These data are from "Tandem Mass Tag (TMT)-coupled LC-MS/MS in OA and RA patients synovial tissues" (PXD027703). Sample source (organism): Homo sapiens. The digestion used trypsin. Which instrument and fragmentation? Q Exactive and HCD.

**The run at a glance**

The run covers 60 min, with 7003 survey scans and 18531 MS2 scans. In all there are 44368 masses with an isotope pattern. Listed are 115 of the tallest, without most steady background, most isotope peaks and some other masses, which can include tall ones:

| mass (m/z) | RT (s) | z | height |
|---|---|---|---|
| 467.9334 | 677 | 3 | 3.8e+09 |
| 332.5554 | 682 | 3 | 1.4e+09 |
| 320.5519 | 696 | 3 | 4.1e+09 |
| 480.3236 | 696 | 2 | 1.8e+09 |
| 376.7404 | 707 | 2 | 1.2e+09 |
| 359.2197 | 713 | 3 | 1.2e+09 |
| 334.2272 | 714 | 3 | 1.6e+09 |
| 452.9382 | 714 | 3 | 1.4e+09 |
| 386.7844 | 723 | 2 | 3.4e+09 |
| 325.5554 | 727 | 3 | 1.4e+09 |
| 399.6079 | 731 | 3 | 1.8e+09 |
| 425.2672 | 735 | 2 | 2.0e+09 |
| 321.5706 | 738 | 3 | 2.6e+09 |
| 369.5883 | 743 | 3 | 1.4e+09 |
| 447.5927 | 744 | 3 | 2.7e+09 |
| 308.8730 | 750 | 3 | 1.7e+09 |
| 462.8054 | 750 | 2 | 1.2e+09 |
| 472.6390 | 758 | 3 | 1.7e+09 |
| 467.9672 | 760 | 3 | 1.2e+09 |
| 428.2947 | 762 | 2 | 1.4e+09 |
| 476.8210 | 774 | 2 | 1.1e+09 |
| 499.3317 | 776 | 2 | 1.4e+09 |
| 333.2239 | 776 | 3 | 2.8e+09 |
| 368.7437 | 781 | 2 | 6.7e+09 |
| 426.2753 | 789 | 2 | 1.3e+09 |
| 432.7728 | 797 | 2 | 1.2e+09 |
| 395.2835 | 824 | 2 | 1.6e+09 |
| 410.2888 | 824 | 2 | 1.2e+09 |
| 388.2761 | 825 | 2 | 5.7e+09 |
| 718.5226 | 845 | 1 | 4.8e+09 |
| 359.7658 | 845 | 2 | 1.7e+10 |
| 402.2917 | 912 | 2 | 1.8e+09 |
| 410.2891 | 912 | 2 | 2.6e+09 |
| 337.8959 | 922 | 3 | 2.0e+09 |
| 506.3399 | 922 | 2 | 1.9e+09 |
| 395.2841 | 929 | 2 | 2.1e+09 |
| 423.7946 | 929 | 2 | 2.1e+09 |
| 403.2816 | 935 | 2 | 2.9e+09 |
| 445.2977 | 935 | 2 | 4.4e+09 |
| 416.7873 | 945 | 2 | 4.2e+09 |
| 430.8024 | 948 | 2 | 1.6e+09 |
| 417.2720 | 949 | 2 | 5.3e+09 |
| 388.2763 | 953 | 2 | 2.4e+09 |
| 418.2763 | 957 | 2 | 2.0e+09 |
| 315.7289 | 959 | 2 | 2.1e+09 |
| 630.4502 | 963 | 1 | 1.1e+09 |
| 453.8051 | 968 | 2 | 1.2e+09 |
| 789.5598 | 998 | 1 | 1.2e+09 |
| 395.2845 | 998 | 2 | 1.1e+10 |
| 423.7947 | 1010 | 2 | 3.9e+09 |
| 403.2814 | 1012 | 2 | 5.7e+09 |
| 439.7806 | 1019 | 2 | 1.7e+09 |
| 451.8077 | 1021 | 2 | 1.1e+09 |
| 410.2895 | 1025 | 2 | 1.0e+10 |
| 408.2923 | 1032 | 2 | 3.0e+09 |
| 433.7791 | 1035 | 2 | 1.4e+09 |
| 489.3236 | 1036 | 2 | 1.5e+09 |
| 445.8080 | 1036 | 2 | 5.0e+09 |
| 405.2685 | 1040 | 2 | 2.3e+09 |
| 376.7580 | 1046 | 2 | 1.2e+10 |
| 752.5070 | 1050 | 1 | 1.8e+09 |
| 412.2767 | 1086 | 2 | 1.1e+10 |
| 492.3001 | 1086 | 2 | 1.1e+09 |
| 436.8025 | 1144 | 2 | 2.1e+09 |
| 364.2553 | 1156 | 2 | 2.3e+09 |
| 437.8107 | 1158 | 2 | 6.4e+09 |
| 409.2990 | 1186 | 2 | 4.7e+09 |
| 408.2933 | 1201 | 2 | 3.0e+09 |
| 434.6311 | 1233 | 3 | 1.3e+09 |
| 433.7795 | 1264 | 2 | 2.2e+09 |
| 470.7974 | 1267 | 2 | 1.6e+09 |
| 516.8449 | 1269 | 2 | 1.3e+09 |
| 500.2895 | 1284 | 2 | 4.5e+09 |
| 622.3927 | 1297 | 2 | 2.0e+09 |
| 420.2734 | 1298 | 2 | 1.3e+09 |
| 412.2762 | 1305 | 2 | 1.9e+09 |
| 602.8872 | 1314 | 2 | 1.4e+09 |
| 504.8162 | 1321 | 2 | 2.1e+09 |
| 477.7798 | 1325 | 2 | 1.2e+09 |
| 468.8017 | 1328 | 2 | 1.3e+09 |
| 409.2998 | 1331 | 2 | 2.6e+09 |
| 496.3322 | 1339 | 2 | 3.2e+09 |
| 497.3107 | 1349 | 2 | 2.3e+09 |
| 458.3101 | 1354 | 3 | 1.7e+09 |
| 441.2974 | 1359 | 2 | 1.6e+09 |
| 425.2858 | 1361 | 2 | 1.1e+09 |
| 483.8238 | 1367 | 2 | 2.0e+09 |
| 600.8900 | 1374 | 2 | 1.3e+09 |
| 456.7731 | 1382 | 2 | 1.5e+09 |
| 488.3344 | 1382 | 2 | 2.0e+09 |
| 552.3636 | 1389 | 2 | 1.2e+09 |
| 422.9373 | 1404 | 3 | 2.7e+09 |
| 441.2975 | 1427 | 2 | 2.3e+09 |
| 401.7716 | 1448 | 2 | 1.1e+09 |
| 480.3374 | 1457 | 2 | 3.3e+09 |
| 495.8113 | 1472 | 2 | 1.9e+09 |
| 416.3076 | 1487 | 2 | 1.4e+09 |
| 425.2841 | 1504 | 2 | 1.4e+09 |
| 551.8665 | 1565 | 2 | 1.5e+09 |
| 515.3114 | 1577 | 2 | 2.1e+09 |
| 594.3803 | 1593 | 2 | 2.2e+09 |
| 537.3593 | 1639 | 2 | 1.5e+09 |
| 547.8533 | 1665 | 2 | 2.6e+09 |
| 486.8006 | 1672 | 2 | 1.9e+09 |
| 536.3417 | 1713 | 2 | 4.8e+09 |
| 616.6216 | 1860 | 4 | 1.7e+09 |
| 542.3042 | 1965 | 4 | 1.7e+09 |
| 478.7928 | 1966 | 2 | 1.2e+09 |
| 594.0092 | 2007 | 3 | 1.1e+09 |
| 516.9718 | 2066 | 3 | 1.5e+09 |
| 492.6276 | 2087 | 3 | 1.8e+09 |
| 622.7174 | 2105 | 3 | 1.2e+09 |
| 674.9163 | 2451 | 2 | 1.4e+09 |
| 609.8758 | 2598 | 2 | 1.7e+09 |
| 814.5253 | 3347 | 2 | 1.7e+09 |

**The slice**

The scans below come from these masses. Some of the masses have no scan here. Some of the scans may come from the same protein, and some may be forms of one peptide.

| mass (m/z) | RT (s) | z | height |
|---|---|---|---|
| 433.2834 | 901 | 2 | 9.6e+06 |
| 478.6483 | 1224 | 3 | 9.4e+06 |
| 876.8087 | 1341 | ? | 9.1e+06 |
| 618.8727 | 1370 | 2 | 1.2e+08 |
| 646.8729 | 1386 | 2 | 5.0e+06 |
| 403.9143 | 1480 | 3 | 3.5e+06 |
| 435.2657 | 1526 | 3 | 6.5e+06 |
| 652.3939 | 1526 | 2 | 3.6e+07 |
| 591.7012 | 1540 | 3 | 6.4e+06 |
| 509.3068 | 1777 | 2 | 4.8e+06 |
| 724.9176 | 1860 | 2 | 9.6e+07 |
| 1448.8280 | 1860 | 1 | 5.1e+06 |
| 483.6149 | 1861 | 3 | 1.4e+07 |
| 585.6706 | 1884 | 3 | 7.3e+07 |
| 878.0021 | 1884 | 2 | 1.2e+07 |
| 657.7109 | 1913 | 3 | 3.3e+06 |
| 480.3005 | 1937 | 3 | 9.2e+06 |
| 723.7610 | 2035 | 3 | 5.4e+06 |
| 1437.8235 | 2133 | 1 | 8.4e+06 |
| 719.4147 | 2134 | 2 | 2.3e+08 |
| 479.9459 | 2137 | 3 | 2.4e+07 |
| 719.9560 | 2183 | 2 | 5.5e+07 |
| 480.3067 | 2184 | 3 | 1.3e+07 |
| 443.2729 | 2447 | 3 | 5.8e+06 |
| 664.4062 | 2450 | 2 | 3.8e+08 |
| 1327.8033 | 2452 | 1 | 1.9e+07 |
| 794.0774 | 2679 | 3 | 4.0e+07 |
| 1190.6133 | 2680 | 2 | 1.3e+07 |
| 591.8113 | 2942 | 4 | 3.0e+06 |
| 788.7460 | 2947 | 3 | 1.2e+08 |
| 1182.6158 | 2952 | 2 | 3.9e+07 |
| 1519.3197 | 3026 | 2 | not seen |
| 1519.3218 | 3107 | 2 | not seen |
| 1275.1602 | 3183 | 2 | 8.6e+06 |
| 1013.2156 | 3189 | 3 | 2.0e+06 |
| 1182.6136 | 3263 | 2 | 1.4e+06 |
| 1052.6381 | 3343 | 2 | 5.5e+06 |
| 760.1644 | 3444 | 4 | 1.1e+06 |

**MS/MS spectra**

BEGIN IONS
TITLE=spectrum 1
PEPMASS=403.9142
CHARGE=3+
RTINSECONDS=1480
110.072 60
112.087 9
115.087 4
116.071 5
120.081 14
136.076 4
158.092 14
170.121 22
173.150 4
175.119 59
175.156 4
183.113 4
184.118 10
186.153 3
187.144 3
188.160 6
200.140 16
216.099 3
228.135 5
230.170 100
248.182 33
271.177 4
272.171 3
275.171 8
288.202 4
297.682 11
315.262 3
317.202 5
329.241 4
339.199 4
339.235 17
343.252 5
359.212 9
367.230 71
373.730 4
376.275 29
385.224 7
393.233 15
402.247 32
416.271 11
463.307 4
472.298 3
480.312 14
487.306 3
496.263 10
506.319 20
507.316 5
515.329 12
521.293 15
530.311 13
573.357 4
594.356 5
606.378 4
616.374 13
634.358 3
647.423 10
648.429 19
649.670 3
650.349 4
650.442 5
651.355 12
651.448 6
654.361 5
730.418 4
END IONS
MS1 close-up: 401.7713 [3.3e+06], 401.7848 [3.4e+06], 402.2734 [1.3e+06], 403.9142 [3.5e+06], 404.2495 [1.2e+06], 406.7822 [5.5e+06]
Annotated peaks: 110.072 [H immonium]; 112.087 [R-NH3 immonium]; 158.092 [y1-NH3]; 175.119 [y1]; 184.118 [b1++]; 200.140 [LN-CO internal]; 216.099 [NT internal]; 228.135 [LN internal]; 230.170 [intact tag]; 271.177 [y2-NH3]; 288.202 [y2]; 297.682 [b3++]; 339.199 [b4-H2O++]; 339.235 [a1]; 367.230 [b1]; 385.224 [y3-NH3]; 402.247 [y3]; 480.312 [b2]; 515.329 [y4]; 594.356 [b3]; 616.374 [y5]; 730.418 [y6]
Assignment: [+229.1629]-HLNTINIR, probability 0.99
Protein: WASH complex subunit 4 (WASHC4, Q2M389)

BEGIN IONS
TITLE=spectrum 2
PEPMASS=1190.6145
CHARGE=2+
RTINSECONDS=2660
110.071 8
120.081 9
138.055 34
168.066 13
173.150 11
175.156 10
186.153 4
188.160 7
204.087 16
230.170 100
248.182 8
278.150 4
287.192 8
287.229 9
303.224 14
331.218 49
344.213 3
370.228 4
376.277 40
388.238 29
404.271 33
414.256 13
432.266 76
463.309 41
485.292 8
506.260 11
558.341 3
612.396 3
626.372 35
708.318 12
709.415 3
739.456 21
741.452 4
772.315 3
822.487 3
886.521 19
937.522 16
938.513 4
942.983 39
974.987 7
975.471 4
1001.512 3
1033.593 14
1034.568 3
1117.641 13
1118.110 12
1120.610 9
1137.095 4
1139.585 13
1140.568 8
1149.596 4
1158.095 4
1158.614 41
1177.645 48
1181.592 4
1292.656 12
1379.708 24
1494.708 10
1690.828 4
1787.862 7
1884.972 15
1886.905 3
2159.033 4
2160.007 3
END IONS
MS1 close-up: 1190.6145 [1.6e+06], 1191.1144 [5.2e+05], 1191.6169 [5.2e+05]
Annotated peaks: 120.081 [F immonium]; 230.170 [intact tag]; 303.224 [a1]; 331.218 [b1]; 376.277 [y1]; 404.271 [a2]; 414.256 [b2-H2O]; 432.266 [b2]; 463.309 [y2]; 626.372 [b4]; 739.456 [y4]; 886.521 [y5]; 937.522 [b7-CH4SO]; 942.983 [y15-CH4SO++]; 974.987 [y15++]; 1001.512 [b7]; 1033.593 [y6]; 1139.585 [b9-CH4SO]; 1158.614 [p-CH4SO++]; 1177.645 [y8]; 1379.708 [y10]; 1494.708 [b12]; 1884.972 [y15-CH4SO]
Assignment: [+229.1629]-TTPPM[+15.9949]LDSDGSFFLYSK[+229.1629], probability 0.99
Protein: Immunoglobulin heavy constant gamma 2 (IGHG2, P01859) (or a close relative)

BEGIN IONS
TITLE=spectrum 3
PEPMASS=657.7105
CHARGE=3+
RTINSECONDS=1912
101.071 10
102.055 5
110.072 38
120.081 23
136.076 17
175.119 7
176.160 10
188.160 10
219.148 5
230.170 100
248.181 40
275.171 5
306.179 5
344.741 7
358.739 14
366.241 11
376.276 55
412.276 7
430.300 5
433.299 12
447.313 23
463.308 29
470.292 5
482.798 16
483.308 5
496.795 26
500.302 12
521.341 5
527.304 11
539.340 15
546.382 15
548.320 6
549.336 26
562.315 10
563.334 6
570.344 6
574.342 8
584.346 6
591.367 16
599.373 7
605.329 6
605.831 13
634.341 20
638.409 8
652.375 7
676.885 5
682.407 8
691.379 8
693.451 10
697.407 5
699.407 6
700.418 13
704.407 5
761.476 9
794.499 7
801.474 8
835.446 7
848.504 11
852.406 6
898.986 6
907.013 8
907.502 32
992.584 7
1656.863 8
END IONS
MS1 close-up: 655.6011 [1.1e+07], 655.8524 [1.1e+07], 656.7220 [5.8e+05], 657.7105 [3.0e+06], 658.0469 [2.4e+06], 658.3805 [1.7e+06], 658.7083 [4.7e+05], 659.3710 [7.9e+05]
Annotated peaks: 101.071 [Q immonium]; 102.055 [E immonium]; 120.081 [F immonium]; 230.170 [intact tag]; 358.739 [b2++]; 376.276 [y1]; 463.308 [y2]; 496.795 [b4++]; 562.315 [b5++]; 574.342 [y3-NH3]; 591.367 [y3]; 605.831 [b6++]; 634.341 [b7++]; 761.476 [y5]; 848.504 [y6]; 992.584 [b4]
Assignment: [+229.1629]-K[+229.1629]EFEMSGLQSK[+229.1629], probability 0.99
Protein: Myosin-1 (MYH1, P12882)

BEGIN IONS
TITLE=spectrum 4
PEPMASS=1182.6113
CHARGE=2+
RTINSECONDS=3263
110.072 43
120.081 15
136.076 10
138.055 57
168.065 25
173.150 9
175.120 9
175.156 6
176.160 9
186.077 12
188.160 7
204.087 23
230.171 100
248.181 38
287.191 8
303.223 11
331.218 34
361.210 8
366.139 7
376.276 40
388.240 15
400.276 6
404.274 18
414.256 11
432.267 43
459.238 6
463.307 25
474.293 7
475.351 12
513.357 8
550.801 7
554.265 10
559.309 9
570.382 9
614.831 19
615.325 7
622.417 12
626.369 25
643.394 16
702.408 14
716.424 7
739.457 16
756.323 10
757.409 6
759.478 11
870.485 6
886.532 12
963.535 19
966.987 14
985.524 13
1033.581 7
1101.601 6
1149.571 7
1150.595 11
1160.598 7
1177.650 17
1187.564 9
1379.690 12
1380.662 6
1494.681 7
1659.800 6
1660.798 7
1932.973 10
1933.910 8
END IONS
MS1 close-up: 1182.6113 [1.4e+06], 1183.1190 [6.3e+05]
Relative to scan 2, this peptide measures about 16.01 Da lighter. Shared peaks include scan 2's b4, y1, y2, y4, y5, y6, y8 and y10. Shifted by that mass, divided by the ion's charge: scan 2's b7 to 985.524, y15++ to 966.987.
Annotated peaks: 120.081 [F immonium]; 136.076 [Y immonium]; 230.171 [intact tag]; 303.223 [a1]; 331.218 [b1]; 376.276 [y1]; 404.274 [a2]; 414.256 [b2-H2O]; 432.267 [b2]; 463.307 [y2]; 554.265 [PPMLD internal]; 626.369 [b4]; 739.457 [y4]; 757.409 [b5]; 870.485 [b6]; 886.532 [y5]; 966.987 [y15++]; 985.524 [b7]; 1033.581 [y6]; 1160.598 [y8-NH3]; 1177.650 [y8]; 1187.564 [b9]; 1379.690 [y10]; 1932.973 [y15]
Assignment: [+229.1629]-TTPPMLDSDGSFFLYSK[+229.1629], probability 0.99
Protein: Immunoglobulin heavy constant gamma 2 (IGHG2, P01859) (or a close relative)

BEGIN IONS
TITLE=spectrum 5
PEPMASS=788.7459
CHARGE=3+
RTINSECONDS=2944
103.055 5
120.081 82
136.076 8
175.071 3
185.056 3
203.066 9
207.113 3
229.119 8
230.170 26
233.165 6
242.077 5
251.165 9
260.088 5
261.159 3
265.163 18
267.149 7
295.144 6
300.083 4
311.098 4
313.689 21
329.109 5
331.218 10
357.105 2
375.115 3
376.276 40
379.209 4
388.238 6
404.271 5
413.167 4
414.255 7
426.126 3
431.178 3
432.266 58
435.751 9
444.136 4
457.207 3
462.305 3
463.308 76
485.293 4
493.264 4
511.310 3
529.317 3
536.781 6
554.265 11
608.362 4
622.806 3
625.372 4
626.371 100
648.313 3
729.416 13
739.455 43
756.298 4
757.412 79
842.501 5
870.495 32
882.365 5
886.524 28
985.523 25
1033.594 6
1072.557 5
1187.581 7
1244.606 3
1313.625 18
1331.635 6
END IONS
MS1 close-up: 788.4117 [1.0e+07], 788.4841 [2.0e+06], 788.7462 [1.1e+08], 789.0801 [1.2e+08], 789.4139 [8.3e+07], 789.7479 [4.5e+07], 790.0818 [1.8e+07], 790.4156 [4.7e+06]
The same neutral mass as scan 4, at another charge, but 5 min earlier. Shared peaks include that scan's b6, b7, b9, y1, y2, y4, y5 and y6.
Annotated peaks: 120.081 [F immonium]; 136.076 [Y immonium]; 175.071 [DS-CO internal]; 185.056 [DS-H2O internal]; 203.066 [DS internal]; 229.119 [LD internal]; 230.170 [intact tag]; 233.165 [FL-CO internal]; 242.077 [SDG-H2O internal]; 260.088 [SDG internal]; 261.159 [FL internal]; 267.149 [FF-CO internal]; 295.144 [FF internal]; 313.689 [y3++]; 331.218 [b1]; 375.115 [DSDG internal]; 376.276 [y1]; 404.271 [a2]; 414.255 [b2-H2O]; 431.178 [LDSD internal]; 432.266 [b2]; 463.308 [y2]; 511.310 [b3-H2O]; 529.317 [b3]; 554.265 [PPMLD internal]; 608.362 [b4-H2O]; 626.371 [b4]; 729.416 [a5]; 739.455 [y4]; 757.412 [b5]; 842.501 [a6]; 870.495 [b6]; 886.524 [y5]; 985.523 [b7]; 1033.594 [y6]; 1072.557 [b8]; 1187.581 [b9]; 1244.606 [b10]; 1313.625 [b11-H2O]; 1331.635 [b11]
Assignment: [+229.1629]-TTPPMLDSDGSFFLYSK[+229.1629], probability 0.99
Protein: Immunoglobulin heavy constant gamma 2 (IGHG2, P01859) (or a close relative)

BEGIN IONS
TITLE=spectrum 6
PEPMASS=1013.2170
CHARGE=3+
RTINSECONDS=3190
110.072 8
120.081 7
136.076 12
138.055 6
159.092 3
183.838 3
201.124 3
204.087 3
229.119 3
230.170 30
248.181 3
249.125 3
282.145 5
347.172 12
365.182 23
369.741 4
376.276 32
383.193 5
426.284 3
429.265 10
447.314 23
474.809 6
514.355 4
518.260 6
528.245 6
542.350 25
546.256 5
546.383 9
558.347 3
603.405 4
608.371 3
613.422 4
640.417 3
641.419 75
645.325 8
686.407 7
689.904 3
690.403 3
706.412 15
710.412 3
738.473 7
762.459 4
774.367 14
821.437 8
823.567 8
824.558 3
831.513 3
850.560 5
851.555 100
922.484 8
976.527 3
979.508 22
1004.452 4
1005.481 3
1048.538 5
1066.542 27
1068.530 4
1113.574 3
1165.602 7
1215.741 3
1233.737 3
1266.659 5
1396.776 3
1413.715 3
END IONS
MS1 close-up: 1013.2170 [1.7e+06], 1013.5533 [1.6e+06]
Annotated peaks: 120.081 [F immonium]; 136.076 [Y immonium]; 201.124 [TV internal]; 229.119 [VE internal]; 230.170 [intact tag]; 249.125 [FT internal]; 282.145 [PPS internal]; 376.276 [y1]; 383.193 [PPST internal]; 429.265 [b2]; 447.314 [y2]; 514.355 [a3]; 542.350 [b3]; 546.256 [PPSTY internal]; 546.383 [y3]; 613.422 [a4]; 641.419 [b4]; 645.325 [PPSTYV internal]; 706.412 [y4]; 738.473 [b5]; 821.437 [y5]; 851.555 [b6]; 922.484 [y6]; 979.508 [y7]; 1048.538 [y8-H2O]; 1066.542 [y8]; 1165.602 [y9]; 1215.741 [b10-H2O]; 1233.737 [b10]; 1266.659 [y10]; 1413.715 [y11]
Assignment: [+229.1629]-AQLVPLPPSTYVEFTVSGTDC[+57.0215]VAK[+229.1629], probability 0.99
Protein: Alpha-2-HS-glycoprotein (AHSG, P02765)

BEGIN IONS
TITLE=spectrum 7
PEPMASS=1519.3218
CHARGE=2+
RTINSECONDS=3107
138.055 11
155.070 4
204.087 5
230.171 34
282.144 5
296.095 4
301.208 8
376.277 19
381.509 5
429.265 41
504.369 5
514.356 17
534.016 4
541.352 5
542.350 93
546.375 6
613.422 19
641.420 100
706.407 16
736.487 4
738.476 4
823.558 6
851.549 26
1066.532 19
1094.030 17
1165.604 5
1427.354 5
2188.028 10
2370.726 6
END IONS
The same neutral mass as scan 6, in a different charge state. Shared peaks include that scan's b4, b5, b6, y1, y3, y4, y8 and y9.
Annotated peaks: 230.171 [intact tag]; 282.144 [PPS internal]; 301.208 [b1]; 376.277 [y1]; 429.265 [b2]; 514.356 [a3]; 542.350 [b3]; 546.375 [y3]; 613.422 [a4]; 641.420 [b4]; 706.407 [y4]; 738.476 [b5]; 823.558 [a6]; 851.549 [b6]; 1066.532 [y8]; 1094.030 [y18++]; 1165.604 [y9]
Assignment: [+229.1629]-AQLVPLPPSTYVEFTVSGTDC[+57.0215]VAK[+229.1629], probability 0.90
Protein: Alpha-2-HS-glycoprotein (AHSG, P02765)

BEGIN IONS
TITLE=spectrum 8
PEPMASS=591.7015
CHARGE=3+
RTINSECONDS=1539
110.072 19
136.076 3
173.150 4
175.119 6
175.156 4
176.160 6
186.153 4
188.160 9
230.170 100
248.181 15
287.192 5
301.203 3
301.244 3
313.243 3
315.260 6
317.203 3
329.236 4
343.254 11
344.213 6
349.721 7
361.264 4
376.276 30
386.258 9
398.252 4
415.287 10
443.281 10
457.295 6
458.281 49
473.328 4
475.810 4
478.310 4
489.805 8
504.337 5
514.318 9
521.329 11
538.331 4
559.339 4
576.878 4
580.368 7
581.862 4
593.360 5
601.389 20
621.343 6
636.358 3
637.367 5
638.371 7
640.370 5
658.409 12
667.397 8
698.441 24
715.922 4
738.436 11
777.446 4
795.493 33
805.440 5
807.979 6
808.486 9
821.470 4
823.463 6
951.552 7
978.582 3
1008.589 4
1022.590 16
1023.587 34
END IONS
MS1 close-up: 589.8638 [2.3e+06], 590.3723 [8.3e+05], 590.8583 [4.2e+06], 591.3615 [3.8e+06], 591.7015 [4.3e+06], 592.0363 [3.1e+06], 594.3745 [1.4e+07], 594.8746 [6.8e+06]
Annotated peaks: none made
Assignment: unidentified

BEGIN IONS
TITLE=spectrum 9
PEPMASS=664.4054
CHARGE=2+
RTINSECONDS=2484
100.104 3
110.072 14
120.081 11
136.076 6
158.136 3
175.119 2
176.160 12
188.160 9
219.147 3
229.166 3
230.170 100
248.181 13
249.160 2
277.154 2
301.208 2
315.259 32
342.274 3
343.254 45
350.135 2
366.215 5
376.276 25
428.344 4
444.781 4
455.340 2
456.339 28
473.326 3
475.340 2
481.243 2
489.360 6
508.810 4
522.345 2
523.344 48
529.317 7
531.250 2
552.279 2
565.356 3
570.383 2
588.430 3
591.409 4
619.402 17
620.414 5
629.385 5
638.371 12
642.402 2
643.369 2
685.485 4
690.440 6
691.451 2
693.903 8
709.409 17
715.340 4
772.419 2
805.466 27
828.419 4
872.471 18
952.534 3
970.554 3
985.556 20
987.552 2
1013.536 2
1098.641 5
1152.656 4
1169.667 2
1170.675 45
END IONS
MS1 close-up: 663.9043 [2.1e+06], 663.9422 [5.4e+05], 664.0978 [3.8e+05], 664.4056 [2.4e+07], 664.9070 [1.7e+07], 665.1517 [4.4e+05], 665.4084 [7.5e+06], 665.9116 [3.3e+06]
Annotated peaks: 120.081 [F immonium]; 136.076 [Y immonium]; 230.170 [intact tag]; 249.160 [LY-CO internal]; 277.154 [LY internal]; 315.259 [a1]; 343.254 [b1]; 350.135 [YAD internal]; 376.276 [y1]; 428.344 [a2]; 456.339 [b2]; 523.344 [y2]; 591.409 [a3]; 619.402 [b3]; 638.371 [y3]; 690.440 [b4]; 709.409 [y4]; 805.466 [b5]; 872.471 [y5]; 952.534 [b6]; 985.556 [y6]
Assignment: [+229.1629]-ILYADFK[+229.1629], probability 0.99
Protein: Myosin-1 (MYH1, P12882) (or a close relative)

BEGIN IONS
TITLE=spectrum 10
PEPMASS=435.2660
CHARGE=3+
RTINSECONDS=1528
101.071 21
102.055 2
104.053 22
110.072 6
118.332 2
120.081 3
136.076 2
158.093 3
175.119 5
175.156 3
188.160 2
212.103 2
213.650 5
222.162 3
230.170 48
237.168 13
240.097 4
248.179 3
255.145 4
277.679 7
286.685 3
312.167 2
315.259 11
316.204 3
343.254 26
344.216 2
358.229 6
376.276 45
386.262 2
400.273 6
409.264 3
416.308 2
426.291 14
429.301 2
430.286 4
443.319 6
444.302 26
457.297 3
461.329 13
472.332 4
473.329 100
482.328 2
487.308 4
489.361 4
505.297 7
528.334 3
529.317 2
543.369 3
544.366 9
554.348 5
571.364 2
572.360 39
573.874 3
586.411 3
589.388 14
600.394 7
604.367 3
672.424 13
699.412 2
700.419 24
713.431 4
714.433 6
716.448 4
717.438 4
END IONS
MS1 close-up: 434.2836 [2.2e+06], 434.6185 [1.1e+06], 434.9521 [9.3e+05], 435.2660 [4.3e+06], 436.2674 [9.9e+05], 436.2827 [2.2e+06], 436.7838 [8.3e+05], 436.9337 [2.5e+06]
Annotated peaks: 101.071 [Q immonium]; 104.053 [M immonium]; 230.170 [intact tag]; 237.168 [y2++]; 315.259 [a1]; 343.254 [b1]; 376.276 [y1]; 416.308 [a2]; 426.291 [b2-H2O]; 444.302 [b2]; 473.329 [y2]; 544.366 [a3]; 554.348 [b3-H2O]; 572.360 [b3]; 604.367 [y3]; 672.424 [a4]; 700.419 [b4]
Assignment: [+229.1629]-ITQQMPK[+229.1629], probability 0.99
Protein: Vigilin (HDLBP, Q00341)

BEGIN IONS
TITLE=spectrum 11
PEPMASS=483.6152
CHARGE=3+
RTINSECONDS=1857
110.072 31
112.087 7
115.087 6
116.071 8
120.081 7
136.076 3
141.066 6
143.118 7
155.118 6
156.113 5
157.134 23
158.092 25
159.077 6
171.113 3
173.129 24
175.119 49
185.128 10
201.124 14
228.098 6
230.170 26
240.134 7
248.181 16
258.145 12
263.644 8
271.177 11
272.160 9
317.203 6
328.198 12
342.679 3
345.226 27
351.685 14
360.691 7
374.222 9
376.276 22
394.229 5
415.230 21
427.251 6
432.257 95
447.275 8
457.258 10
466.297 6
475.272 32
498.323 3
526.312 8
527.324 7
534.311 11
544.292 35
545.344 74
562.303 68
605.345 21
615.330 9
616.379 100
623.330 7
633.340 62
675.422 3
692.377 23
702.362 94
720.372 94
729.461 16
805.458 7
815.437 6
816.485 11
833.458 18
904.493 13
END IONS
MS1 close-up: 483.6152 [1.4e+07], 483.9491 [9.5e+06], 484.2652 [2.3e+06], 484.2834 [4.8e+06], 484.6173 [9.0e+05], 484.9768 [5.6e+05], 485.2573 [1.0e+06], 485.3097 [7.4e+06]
Annotated peaks: 112.087 [R-NH3 immonium]; 141.066 [GT-H2O internal]; 143.118 [GL-CO internal]; 157.134 [LA-CO internal]; 158.092 [y1-NH3]; 159.077 [GT internal]; 171.113 [GL internal]; 173.129 [SL-CO internal]; 175.119 [y1]; 185.128 [LA internal]; 201.124 [SL internal]; 230.170 [intact tag]; 240.134 [ISG-H2O internal]; 258.145 [ISG internal]; 271.177 [y2-NH3]; 272.160 [ASL internal]; 317.203 [b1]; 328.198 [y3-NH3]; 345.226 [y3]; 374.222 [b2]; 415.230 [y4-NH3]; 432.257 [y4]; 447.275 [a3]; 457.258 [b3-H2O]; 475.272 [b3]; 534.311 [a4]; 544.292 [b4-H2O]; 545.344 [y5]; 562.303 [b4]; 605.345 [a5]; 615.330 [b5-H2O]; 616.379 [y6]; 633.340 [b5]; 692.377 [a6]; 702.362 [b6-H2O]; 720.372 [b6]; 729.461 [y7]; 805.458 [a7]; 833.458 [b7]; 904.493 [b8]
Assignment: [+229.1629]-SGTSASLAISGLR, probability 0.99
Protein: Immunoglobulin lambda variable 1-47 (IGLV1-47, P01700)

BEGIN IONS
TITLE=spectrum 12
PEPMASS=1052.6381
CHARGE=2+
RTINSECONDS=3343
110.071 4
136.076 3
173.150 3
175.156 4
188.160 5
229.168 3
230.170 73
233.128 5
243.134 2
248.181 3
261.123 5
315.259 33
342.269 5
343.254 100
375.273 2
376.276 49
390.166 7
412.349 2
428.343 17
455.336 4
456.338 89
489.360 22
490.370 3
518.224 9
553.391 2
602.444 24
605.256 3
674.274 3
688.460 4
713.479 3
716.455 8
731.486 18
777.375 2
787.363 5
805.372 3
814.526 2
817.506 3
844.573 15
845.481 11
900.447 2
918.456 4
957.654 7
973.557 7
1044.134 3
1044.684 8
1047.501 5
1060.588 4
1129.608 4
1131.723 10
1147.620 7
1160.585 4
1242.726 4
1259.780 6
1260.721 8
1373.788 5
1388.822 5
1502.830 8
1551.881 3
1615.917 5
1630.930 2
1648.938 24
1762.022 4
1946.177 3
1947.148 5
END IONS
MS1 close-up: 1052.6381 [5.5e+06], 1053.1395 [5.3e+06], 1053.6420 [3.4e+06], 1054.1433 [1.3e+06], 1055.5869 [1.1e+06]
Annotated peaks: 136.076 [Y immonium]; 230.170 [intact tag]; 233.128 [PY-CO internal]; 243.134 [LE internal]; 261.123 [PY internal]; 315.259 [a1]; 343.254 [b1]; 376.276 [y1]; 390.166 [PYE internal]; 428.343 [a2]; 456.338 [b2]; 489.360 [y2]; 518.224 [PYEQ internal]; 553.391 [b3]; 602.444 [y3]; 605.256 [PYEQS internal]; 688.460 [a4]; 713.479 [y4-H2O]; 716.455 [b4]; 731.486 [y4]; 844.573 [y5]; 957.654 [y6]; 973.557 [b6]; 1044.134 [p-NH3++]; 1044.684 [y7]; 1060.588 [b7]; 1129.608 [b8-H2O]; 1131.723 [y8]; 1147.620 [b8]; 1259.780 [y9]; 1373.788 [b10]; 1388.822 [y10]; 1502.830 [b11]; 1551.881 [y11]; 1615.917 [b12]; 1630.930 [y12-H2O]; 1648.938 [y12]; 1762.022 [y13]
Assignment: [+229.1629]-LLPYEQSSLLELIK[+229.1629], probability 0.99
Protein: WASH complex subunit 4 (WASHC4, Q2M389)

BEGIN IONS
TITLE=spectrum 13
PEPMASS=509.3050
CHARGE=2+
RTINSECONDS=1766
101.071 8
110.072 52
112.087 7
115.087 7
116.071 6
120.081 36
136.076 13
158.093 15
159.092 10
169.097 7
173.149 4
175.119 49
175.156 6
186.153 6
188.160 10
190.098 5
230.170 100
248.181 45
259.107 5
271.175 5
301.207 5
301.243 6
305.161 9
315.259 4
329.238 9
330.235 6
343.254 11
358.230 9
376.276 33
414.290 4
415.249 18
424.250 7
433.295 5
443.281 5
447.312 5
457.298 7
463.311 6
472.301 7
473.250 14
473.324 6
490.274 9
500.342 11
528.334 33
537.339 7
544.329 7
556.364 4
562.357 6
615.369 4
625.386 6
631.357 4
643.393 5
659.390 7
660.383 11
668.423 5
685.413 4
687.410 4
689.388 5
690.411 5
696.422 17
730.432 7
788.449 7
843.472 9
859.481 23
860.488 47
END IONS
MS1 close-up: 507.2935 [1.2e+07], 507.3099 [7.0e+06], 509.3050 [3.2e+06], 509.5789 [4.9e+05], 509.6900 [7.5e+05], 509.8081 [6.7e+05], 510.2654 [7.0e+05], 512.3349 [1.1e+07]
Annotated peaks: 101.071 [Q immonium]; 112.087 [R-NH3 immonium]; 120.081 [F immonium]; 158.093 [y1-NH3]; 175.119 [y1]; 230.170 [intact tag]; 305.161 [y2-NH3]; 330.235 [a1]; 358.230 [b1]; 415.249 [b2]; 473.250 [y4-NH3]; 490.274 [y4]; 500.342 [a3]; 528.334 [b3]; 625.386 [b4]; 660.383 [y6]; 696.422 [b5]
Assignment: [+229.1629]-QGLPAFR, probability 0.99
Protein: Cartilage-associated protein (CRTAP, O75718) (or a close relative)

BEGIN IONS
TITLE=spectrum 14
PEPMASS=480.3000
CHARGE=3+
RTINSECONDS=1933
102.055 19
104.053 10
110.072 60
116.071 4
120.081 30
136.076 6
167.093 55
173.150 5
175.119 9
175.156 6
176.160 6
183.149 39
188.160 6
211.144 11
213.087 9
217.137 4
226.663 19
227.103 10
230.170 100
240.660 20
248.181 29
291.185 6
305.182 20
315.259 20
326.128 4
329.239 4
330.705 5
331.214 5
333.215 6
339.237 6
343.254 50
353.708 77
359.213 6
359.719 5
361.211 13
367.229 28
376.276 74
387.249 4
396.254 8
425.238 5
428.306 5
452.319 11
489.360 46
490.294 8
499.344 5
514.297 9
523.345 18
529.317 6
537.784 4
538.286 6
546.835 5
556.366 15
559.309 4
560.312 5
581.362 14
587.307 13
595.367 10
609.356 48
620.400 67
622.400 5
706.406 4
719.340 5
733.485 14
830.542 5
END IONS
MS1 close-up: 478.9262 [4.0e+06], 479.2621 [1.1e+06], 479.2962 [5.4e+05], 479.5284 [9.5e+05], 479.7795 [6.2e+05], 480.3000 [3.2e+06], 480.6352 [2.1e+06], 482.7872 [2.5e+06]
Annotated peaks: 102.055 [E immonium]; 104.053 [M immonium]; 110.072 [H immonium]; 183.149 [PI-CO internal]; 211.144 [PI internal]; 227.103 [EP internal]; 230.170 [intact tag]; 240.660 [b2++]; 305.182 [b3++]; 315.259 [a1]; 343.254 [b1]; 353.708 [b4++]; 376.276 [y1]; 452.319 [a2]; 489.360 [y2]; 581.362 [a3]; 609.356 [b3]; 620.400 [y3]; 706.406 [b4]; 733.485 [y4]; 830.542 [y5]
Assignment: [+229.1629]-IHEPIMLK[+229.1629], probability 0.99
Protein: Eukaryotic translation initiation factor 3 subunit A (EIF3A, Q14152)

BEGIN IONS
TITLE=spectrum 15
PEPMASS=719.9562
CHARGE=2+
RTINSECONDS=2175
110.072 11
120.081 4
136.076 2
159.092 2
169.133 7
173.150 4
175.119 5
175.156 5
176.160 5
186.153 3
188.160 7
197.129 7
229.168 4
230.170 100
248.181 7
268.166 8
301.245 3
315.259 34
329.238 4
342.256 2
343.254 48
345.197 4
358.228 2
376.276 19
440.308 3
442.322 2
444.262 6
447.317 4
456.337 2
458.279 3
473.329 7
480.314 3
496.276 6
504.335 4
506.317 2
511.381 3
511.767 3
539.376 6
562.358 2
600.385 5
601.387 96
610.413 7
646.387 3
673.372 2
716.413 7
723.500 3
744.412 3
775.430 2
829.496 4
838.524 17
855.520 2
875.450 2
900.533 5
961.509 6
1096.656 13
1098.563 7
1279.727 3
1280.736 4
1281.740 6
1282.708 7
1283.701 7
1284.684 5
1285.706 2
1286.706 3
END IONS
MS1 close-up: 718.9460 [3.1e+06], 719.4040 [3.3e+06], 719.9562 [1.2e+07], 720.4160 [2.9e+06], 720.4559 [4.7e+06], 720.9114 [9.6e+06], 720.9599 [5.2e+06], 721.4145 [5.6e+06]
Annotated peaks: 169.133 [PV-CO internal]; 197.129 [PV internal]; 230.170 [intact tag]; 268.166 [PVA internal]; 315.259 [a1]; 343.254 [b1]; 376.276 [y1]; 440.308 [b2]; 447.317 [y2]; 496.276 [PVALD internal]; 504.335 [y3]; 511.381 [a3]; 539.376 [b3]; 601.387 [y4]; 610.413 [b4]; 716.413 [y5]; 723.500 [b5]; 829.496 [y6]; 838.524 [b6]; 900.533 [y7]; 1096.656 [y9]
Assignment: [+229.1629]-LPVALDPGAK[+229.1629], probability 0.99
Protein: Dolichyl-diphosphooligosaccharide--protein glycosyltransferase subunit 1 (RPN1, P04843)

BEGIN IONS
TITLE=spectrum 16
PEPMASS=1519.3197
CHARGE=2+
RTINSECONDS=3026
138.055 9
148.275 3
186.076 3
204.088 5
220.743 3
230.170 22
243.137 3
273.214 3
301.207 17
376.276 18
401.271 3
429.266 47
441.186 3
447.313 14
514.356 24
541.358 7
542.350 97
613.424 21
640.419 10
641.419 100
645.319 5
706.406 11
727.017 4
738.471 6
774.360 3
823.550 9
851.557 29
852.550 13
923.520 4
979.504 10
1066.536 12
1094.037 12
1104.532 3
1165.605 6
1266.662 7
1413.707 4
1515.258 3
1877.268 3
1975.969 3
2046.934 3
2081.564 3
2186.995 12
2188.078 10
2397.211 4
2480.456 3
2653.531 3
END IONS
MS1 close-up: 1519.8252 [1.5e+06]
Same precursor as scan 7. The peaks in common include that scan's b4, b5, b6, y1, y4, y8, y9 and y18++.
Annotated peaks: 230.170 [intact tag]; 273.214 [a1]; 301.207 [b1]; 376.276 [y1]; 401.271 [a2]; 429.266 [b2]; 447.313 [y2]; 514.356 [a3]; 542.350 [b3]; 613.424 [a4]; 641.419 [b4]; 706.406 [y4]; 738.471 [b5]; 851.557 [b6]; 979.504 [y7]; 1066.536 [y8]; 1094.037 [y18++]; 1165.605 [y9]; 1266.662 [y10]; 1413.707 [y11]; 1975.969 [y16-NH3]; 2397.211 [y20]
Assignment: [+229.1629]-AQLVPLPPSTYVEFTVSGTDC[+57.0215]VAK[+229.1629], probability 0.99
Protein: Alpha-2-HS-glycoprotein (AHSG, P02765)

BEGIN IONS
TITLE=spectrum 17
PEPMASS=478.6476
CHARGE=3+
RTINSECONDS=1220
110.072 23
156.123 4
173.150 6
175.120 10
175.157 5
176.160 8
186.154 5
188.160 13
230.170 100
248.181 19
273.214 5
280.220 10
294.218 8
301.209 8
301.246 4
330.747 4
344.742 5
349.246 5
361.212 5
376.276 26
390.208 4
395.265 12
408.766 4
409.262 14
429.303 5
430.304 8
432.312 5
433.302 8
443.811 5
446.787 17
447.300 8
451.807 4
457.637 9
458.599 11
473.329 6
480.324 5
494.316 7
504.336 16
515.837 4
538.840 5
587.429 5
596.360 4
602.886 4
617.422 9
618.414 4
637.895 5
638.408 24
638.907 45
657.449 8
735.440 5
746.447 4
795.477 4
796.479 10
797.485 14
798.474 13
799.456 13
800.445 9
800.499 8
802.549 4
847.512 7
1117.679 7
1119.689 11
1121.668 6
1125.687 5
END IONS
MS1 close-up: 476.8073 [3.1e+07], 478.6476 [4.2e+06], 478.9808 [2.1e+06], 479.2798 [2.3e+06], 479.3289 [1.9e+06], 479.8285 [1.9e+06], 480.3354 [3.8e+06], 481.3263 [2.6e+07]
Annotated peaks: 230.170 [intact tag]; 294.218 [b1++]; 344.742 [b2++]; 376.276 [y1]; 409.262 [b3++]; 429.303 [y2-H2O]; 494.316 [b5++]; 504.336 [y3]; 587.429 [b1]; 617.422 [y4]; 800.499 [b3-NH3]; 847.512 [y6]
Assignment: [+229.1629]-K[+229.1629]TELGAK[+229.1629], probability 0.99
Protein: Eukaryotic translation initiation factor 3 subunit A (EIF3A, Q14152)

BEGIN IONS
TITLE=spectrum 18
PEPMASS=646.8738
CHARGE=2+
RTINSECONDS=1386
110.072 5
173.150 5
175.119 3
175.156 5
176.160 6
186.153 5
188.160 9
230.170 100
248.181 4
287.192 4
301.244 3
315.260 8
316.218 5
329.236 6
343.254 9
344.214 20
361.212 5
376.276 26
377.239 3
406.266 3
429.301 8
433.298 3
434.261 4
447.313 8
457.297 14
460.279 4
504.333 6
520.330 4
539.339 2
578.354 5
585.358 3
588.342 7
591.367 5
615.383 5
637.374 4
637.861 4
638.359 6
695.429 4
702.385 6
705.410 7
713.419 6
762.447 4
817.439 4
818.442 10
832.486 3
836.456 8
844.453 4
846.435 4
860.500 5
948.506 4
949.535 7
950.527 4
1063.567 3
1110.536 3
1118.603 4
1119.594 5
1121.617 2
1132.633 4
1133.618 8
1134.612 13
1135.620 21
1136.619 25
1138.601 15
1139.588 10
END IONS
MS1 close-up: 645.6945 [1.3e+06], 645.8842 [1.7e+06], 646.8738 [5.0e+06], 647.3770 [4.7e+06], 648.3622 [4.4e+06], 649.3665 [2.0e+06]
Annotated peaks: 230.170 [intact tag]; 316.218 [a1]; 344.214 [b1]; 376.276 [y1]; 429.301 [a2]; 447.313 [y2]; 457.297 [b2]; 504.333 [y3]; 588.342 [b3]; 591.367 [y4]; 638.359 [p-NH3++]; 702.385 [b4]; 705.410 [y5]; 818.442 [y6-H2O]; 836.456 [y6]; 846.435 [b6]; 949.535 [y7]
Assignment: [+229.1629]-NLMNSGAK[+229.1629], probability 0.99
Protein: Unconventional myosin-Va (MYO5A, Q9Y4I1)

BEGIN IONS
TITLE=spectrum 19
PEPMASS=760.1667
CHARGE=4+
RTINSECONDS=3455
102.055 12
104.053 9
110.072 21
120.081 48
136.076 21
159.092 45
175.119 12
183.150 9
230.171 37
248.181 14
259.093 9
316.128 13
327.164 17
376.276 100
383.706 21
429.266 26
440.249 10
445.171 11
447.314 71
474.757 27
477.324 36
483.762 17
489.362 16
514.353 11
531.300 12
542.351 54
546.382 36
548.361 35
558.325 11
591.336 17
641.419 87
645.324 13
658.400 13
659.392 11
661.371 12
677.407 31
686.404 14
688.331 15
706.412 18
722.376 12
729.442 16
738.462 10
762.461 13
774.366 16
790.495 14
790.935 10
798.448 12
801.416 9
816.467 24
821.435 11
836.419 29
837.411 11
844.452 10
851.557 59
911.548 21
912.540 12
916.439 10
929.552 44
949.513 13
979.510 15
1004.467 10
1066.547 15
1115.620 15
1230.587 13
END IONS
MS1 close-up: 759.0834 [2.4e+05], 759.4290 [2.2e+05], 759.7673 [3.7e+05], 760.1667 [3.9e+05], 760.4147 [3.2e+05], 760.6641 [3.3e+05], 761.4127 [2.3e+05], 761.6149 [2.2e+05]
Same neutral mass as scan 6, in a different charge state, but 4 min later. Shared peaks include that scan's b6, y1, y2, y3, y4, y5, y7 and y8.
Annotated peaks: 102.055 [E immonium]; 120.081 [F immonium]; 136.076 [Y immonium]; 230.171 [intact tag]; 376.276 [y1]; 429.266 [b2]; 447.314 [y2]; 514.353 [a3]; 542.351 [b3]; 546.382 [y3]; 641.419 [b4]; 645.324 [PPSTYV internal]; 706.412 [y4]; 821.435 [y5]; 851.557 [b6]; 979.510 [y7]; 1066.547 [y8]
Assignment: [+229.1629]-AQLVPLPPSTYVEFTVSGTDC[+57.0215]VAK[+229.1629], probability 0.99
Protein: Alpha-2-HS-glycoprotein (AHSG, P02765)
Apparently also in the isolation window: [+229.1629]-LSEVASLWEELLEATK[+229.1629], charge 3, m/z 759.43; its peaks: 477.324 [y2]; 548.361 [y3]; 658.400 [b4]; 677.407 [y4]; 816.467 [b6]; 929.552 [b7]

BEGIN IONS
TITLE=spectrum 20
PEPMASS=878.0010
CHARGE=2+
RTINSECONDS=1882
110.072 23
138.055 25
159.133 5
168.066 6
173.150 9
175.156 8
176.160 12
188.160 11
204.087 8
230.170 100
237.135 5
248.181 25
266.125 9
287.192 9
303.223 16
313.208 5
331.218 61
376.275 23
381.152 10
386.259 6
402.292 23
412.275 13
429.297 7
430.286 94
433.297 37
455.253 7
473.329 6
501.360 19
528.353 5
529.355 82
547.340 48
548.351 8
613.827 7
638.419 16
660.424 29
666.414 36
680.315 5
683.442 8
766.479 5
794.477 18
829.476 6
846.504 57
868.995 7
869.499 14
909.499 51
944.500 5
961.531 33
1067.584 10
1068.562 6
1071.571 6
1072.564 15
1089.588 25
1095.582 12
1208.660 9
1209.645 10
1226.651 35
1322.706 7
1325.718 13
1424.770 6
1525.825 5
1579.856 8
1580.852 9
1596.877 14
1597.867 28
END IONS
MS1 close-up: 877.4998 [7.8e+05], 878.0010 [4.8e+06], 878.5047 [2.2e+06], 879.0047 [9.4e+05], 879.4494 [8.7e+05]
Annotated peaks: 110.072 [H immonium]; 230.170 [intact tag]; 237.135 [VH internal]; 266.125 [HQ internal]; 303.223 [a1]; 331.218 [b1]; 376.275 [y1]; 381.152 [HQD internal]; 402.292 [a2]; 412.275 [b2-H2O]; 430.286 [b2]; 433.297 [y2]; 455.253 [b6++]; 501.360 [a3]; 529.355 [b3]; 547.340 [y3]; 613.827 [y8++]; 638.419 [a4]; 660.424 [y4]; 666.414 [b4]; 766.479 [a5]; 794.477 [b5]; 829.476 [y5-NH3]; 846.504 [y5]; 868.995 [p-H2O++]; 909.499 [b6]; 944.500 [y6-NH3]; 961.531 [y6]; 1067.584 [a7]; 1071.571 [y7-H2O]; 1072.564 [y7-NH3]; 1089.588 [y7]; 1095.582 [b7]; 1208.660 [b8]; 1226.651 [y8]; 1322.706 [b9]; 1325.718 [y9]
Assignment: [+229.1629]-TVVHQDWLNGK[+229.1629], probability 0.99
Protein: Immunoglobulin heavy constant gamma 2 (IGHG2, P01859)

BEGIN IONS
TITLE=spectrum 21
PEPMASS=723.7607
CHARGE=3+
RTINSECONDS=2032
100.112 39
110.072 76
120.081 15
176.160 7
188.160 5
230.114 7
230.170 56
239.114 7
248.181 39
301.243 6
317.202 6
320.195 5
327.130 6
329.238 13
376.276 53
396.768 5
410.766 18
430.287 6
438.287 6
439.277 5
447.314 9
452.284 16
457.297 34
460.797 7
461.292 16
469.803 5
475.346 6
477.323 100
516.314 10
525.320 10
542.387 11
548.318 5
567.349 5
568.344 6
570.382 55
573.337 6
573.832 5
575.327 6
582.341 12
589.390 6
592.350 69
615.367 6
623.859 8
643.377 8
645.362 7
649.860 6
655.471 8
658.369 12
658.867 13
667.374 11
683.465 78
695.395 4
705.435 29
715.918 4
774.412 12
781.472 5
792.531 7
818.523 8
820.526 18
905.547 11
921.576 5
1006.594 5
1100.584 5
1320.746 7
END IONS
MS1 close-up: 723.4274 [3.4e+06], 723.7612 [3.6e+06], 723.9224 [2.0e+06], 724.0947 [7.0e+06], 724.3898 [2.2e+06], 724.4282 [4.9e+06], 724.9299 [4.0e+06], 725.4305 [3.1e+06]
Annotated peaks: 110.072 [H immonium]; 230.114 [TQ internal]; 230.170 [intact tag]; 239.114 [HT internal]; 301.243 [a1]; 329.238 [b1]; 376.276 [y1]; 410.766 [b5++]; 452.284 [b6-H2O++]; 457.297 [b2]; 461.292 [b6++]; 477.323 [y2]; 516.314 [b7-H2O++]; 525.320 [b7++]; 542.387 [a3]; 570.382 [b3]; 573.337 [b8-H2O++]; 573.832 [b8-NH3++]; 575.327 [y3-NH3]; 582.341 [b8++]; 592.350 [y3]; 623.859 [b9-H2O++]; 655.471 [a4]; 667.374 [b10-H2O++]; 683.465 [b4]; 705.435 [y4]; 792.531 [a5]; 818.523 [y5]; 820.526 [b5]; 905.547 [y6]; 921.576 [b6]; 1006.594 [y7]
Assignment: [+229.1629]-VQLLHTQNTSLIN[+0.9840]TK[+229.1629], probability 0.99
Protein: Myosin-1 (MYH1, P12882) (or a close relative)

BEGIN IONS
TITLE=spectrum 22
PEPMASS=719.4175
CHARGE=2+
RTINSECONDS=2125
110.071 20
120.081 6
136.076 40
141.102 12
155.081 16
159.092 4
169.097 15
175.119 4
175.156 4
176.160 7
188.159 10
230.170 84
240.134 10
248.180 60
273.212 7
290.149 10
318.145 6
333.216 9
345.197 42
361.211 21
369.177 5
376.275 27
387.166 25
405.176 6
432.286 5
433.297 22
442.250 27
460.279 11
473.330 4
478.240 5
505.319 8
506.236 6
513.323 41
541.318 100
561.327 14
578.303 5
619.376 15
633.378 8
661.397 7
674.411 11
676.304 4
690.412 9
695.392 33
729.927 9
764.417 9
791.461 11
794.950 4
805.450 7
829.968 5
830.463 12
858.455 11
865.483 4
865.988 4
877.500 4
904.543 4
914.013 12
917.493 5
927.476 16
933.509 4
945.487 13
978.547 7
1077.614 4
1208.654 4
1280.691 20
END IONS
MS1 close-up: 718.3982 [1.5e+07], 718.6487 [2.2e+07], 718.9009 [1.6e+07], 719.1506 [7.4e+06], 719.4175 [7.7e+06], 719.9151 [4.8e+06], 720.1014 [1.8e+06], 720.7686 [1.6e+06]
Annotated peaks: 230.170 [intact tag]; 333.216 [a1]; 361.211 [b1]; 376.275 [y1]; 432.286 [a2]; 460.279 [b2]; 505.319 [y2]; 561.327 [b3]; 633.378 [y3]; 674.411 [b4]; 764.417 [y4]; 805.450 [b5]; 877.500 [y5]; 933.509 [b6]; 978.547 [y6]; 1077.614 [y7]
Assignment: [+229.1629]-MVTLMQEK[+229.1629], probability 0.99
Protein: Myosin-1 (MYH1, P12882) (or a close relative)

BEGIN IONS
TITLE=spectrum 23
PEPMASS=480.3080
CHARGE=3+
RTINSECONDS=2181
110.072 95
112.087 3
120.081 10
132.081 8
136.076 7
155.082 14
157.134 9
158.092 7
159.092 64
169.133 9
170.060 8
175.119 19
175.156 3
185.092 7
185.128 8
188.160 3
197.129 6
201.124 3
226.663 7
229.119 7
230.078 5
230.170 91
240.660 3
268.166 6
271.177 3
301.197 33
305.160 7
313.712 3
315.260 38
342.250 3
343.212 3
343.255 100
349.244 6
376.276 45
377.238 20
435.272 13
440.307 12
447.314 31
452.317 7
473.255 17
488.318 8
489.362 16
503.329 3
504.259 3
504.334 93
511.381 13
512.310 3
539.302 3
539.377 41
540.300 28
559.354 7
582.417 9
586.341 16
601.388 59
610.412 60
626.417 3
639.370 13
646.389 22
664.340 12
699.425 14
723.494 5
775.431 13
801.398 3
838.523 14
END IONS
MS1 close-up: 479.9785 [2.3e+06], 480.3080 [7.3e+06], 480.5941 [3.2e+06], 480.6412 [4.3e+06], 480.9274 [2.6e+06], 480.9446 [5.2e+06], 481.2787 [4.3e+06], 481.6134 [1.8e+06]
Same neutral mass as scan 15, in a different charge state and at about the same time. Recurring here: scan 15's b3, b4, b5, b6, y1, y2, y3 and y4.
Annotated peaks: 155.082 [PG internal]; 157.134 [AL-CO internal]; 169.133 [PV-CO internal]; 185.128 [AL internal]; 197.129 [PV internal]; 201.124 [LD-CO internal]; 229.119 [LD internal]; 230.170 [intact tag]; 268.166 [PVA internal]; 301.197 [y4++]; 315.260 [a1]; 343.255 [b1]; 376.276 [y1]; 440.307 [b2]; 447.314 [y2]; 504.334 [y3]; 511.381 [a3]; 539.377 [b3]; 582.417 [a4]; 601.388 [y4]; 610.412 [b4]; 723.494 [b5]; 838.523 [b6]
Assignment: [+229.1629]-LPVALDPGAK[+229.1629], probability 0.99
Protein: Dolichyl-diphosphooligosaccharide--protein glycosyltransferase subunit 1 (RPN1, P04843)
Apparently also in the isolation window: [+229.1629]-FYVHNDIFR, charge 3, m/z 480.59; its peaks: 175.119 [y1]; 435.272 [y3]; 540.300 [b2]; 639.370 [b3]; 664.340 [y5]; 801.398 [y6]

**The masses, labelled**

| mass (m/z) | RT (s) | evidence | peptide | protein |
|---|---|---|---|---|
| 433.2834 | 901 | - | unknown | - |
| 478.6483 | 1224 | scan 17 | [+229.1629]-K[+229.1629]TELGAK[+229.1629] | EIF3A |
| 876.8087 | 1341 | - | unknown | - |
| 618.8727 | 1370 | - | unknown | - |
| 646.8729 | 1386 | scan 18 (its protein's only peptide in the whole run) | [+229.1629]-NLMNSGAK[+229.1629] | MYO5A (rests on one peptide) |
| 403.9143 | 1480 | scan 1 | [+229.1629]-HLNTINIR | WASHC4 |
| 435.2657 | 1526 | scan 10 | [+229.1629]-ITQQMPK[+229.1629] | HDLBP |
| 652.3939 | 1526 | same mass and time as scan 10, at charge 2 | [+229.1629]-ITQQMPK[+229.1629] | HDLBP |
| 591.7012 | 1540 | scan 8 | unknown | - |
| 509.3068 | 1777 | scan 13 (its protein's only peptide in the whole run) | [+229.1629]-QGLPAFR | CRTAP (or a close relative) (rests on one peptide) |
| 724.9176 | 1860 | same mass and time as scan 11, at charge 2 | [+229.1629]-SGTSASLAISGLR | IGLV1-47 |
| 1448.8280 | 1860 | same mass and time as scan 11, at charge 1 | [+229.1629]-SGTSASLAISGLR | IGLV1-47 |
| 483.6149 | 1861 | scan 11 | [+229.1629]-SGTSASLAISGLR | IGLV1-47 |
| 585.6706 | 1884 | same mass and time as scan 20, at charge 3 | [+229.1629]-TVVHQDWLNGK[+229.1629] | IGHG2 |
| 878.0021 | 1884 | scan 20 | [+229.1629]-TVVHQDWLNGK[+229.1629] | IGHG2 |
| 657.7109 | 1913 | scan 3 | [+229.1629]-K[+229.1629]EFEMSGLQSK[+229.1629] | MYH1 |
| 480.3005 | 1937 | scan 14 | [+229.1629]-IHEPIMLK[+229.1629] | EIF3A |
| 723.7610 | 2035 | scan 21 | [+229.1629]-VQLLHTQNTSLIN[+0.9840]TK[+229.1629] | MYH1 (or a close relative) |
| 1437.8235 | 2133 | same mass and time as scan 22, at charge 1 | [+229.1629]-MVTLMQEK[+229.1629] | MYH1 (or a close relative) |
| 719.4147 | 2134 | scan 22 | [+229.1629]-MVTLMQEK[+229.1629] | MYH1 (or a close relative) |
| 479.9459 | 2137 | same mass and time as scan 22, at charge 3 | [+229.1629]-MVTLMQEK[+229.1629] | MYH1 (or a close relative) |
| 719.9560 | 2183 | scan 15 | [+229.1629]-LPVALDPGAK[+229.1629] | RPN1 |
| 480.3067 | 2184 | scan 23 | [+229.1629]-LPVALDPGAK[+229.1629] | RPN1 |
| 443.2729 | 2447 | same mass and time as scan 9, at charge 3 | [+229.1629]-ILYADFK[+229.1629] | MYH1 (or a close relative) |
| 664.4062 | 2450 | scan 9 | [+229.1629]-ILYADFK[+229.1629] | MYH1 (or a close relative) |
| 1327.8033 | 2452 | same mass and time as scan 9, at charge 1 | [+229.1629]-ILYADFK[+229.1629] | MYH1 (or a close relative) |
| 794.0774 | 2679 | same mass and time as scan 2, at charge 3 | [+229.1629]-TTPPM[+15.9949]LDSDGSFFLYSK[+229.1629] | IGHG2 (or a close relative) |
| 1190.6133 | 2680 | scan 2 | [+229.1629]-TTPPM[+15.9949]LDSDGSFFLYSK[+229.1629] | IGHG2 (or a close relative) |
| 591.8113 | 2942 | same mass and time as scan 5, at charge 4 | [+229.1629]-TTPPMLDSDGSFFLYSK[+229.1629] | IGHG2 (or a close relative) |
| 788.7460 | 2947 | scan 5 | [+229.1629]-TTPPMLDSDGSFFLYSK[+229.1629] | IGHG2 (or a close relative) |
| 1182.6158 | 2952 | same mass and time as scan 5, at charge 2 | [+229.1629]-TTPPMLDSDGSFFLYSK[+229.1629] | IGHG2 (or a close relative) |
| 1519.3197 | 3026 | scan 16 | [+229.1629]-AQLVPLPPSTYVEFTVSGTDC[+57.0215]VAK[+229.1629] | AHSG |
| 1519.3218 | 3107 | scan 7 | [+229.1629]-AQLVPLPPSTYVEFTVSGTDC[+57.0215]VAK[+229.1629] | AHSG |
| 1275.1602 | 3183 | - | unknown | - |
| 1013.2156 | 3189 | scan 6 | [+229.1629]-AQLVPLPPSTYVEFTVSGTDC[+57.0215]VAK[+229.1629] | AHSG |
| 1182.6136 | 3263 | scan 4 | [+229.1629]-TTPPMLDSDGSFFLYSK[+229.1629] | IGHG2 (or a close relative) |
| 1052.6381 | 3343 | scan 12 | [+229.1629]-LLPYEQSSLLELIK[+229.1629] | WASHC4 |
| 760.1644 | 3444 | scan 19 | [+229.1629]-AQLVPLPPSTYVEFTVSGTDC[+57.0215]VAK[+229.1629] | AHSG |

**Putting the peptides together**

- Scans 1 and 12: 2 peptides of WASH complex subunit 4 (WASHC4, Q2M389). These scans cover residues 68-81 and 814-821 of its 1173 residues.
- Scans 2, 4, 5 and 20: 2 peptides of Immunoglobulin heavy constant gamma 2 (IGHG2, P01859). These scans cover residues 186-196 and 272-288 of its 395 residues. 1 of the peptides could also come from a close relative.
- Scans 3, 9, 21 and 22: 4 peptides of Myosin-1 (MYH1, P12882). These scans cover residues 717-723, 881-888, 1087-1097 and 1717-1731 of its 1939 residues. 3 of the peptides could also come from a close relative.
- Scans 14 and 17: 2 peptides of Eukaryotic translation initiation factor 3 subunit A (EIF3A, Q14152). These scans cover residues 46-53 and 645-651 of its 1382 residues.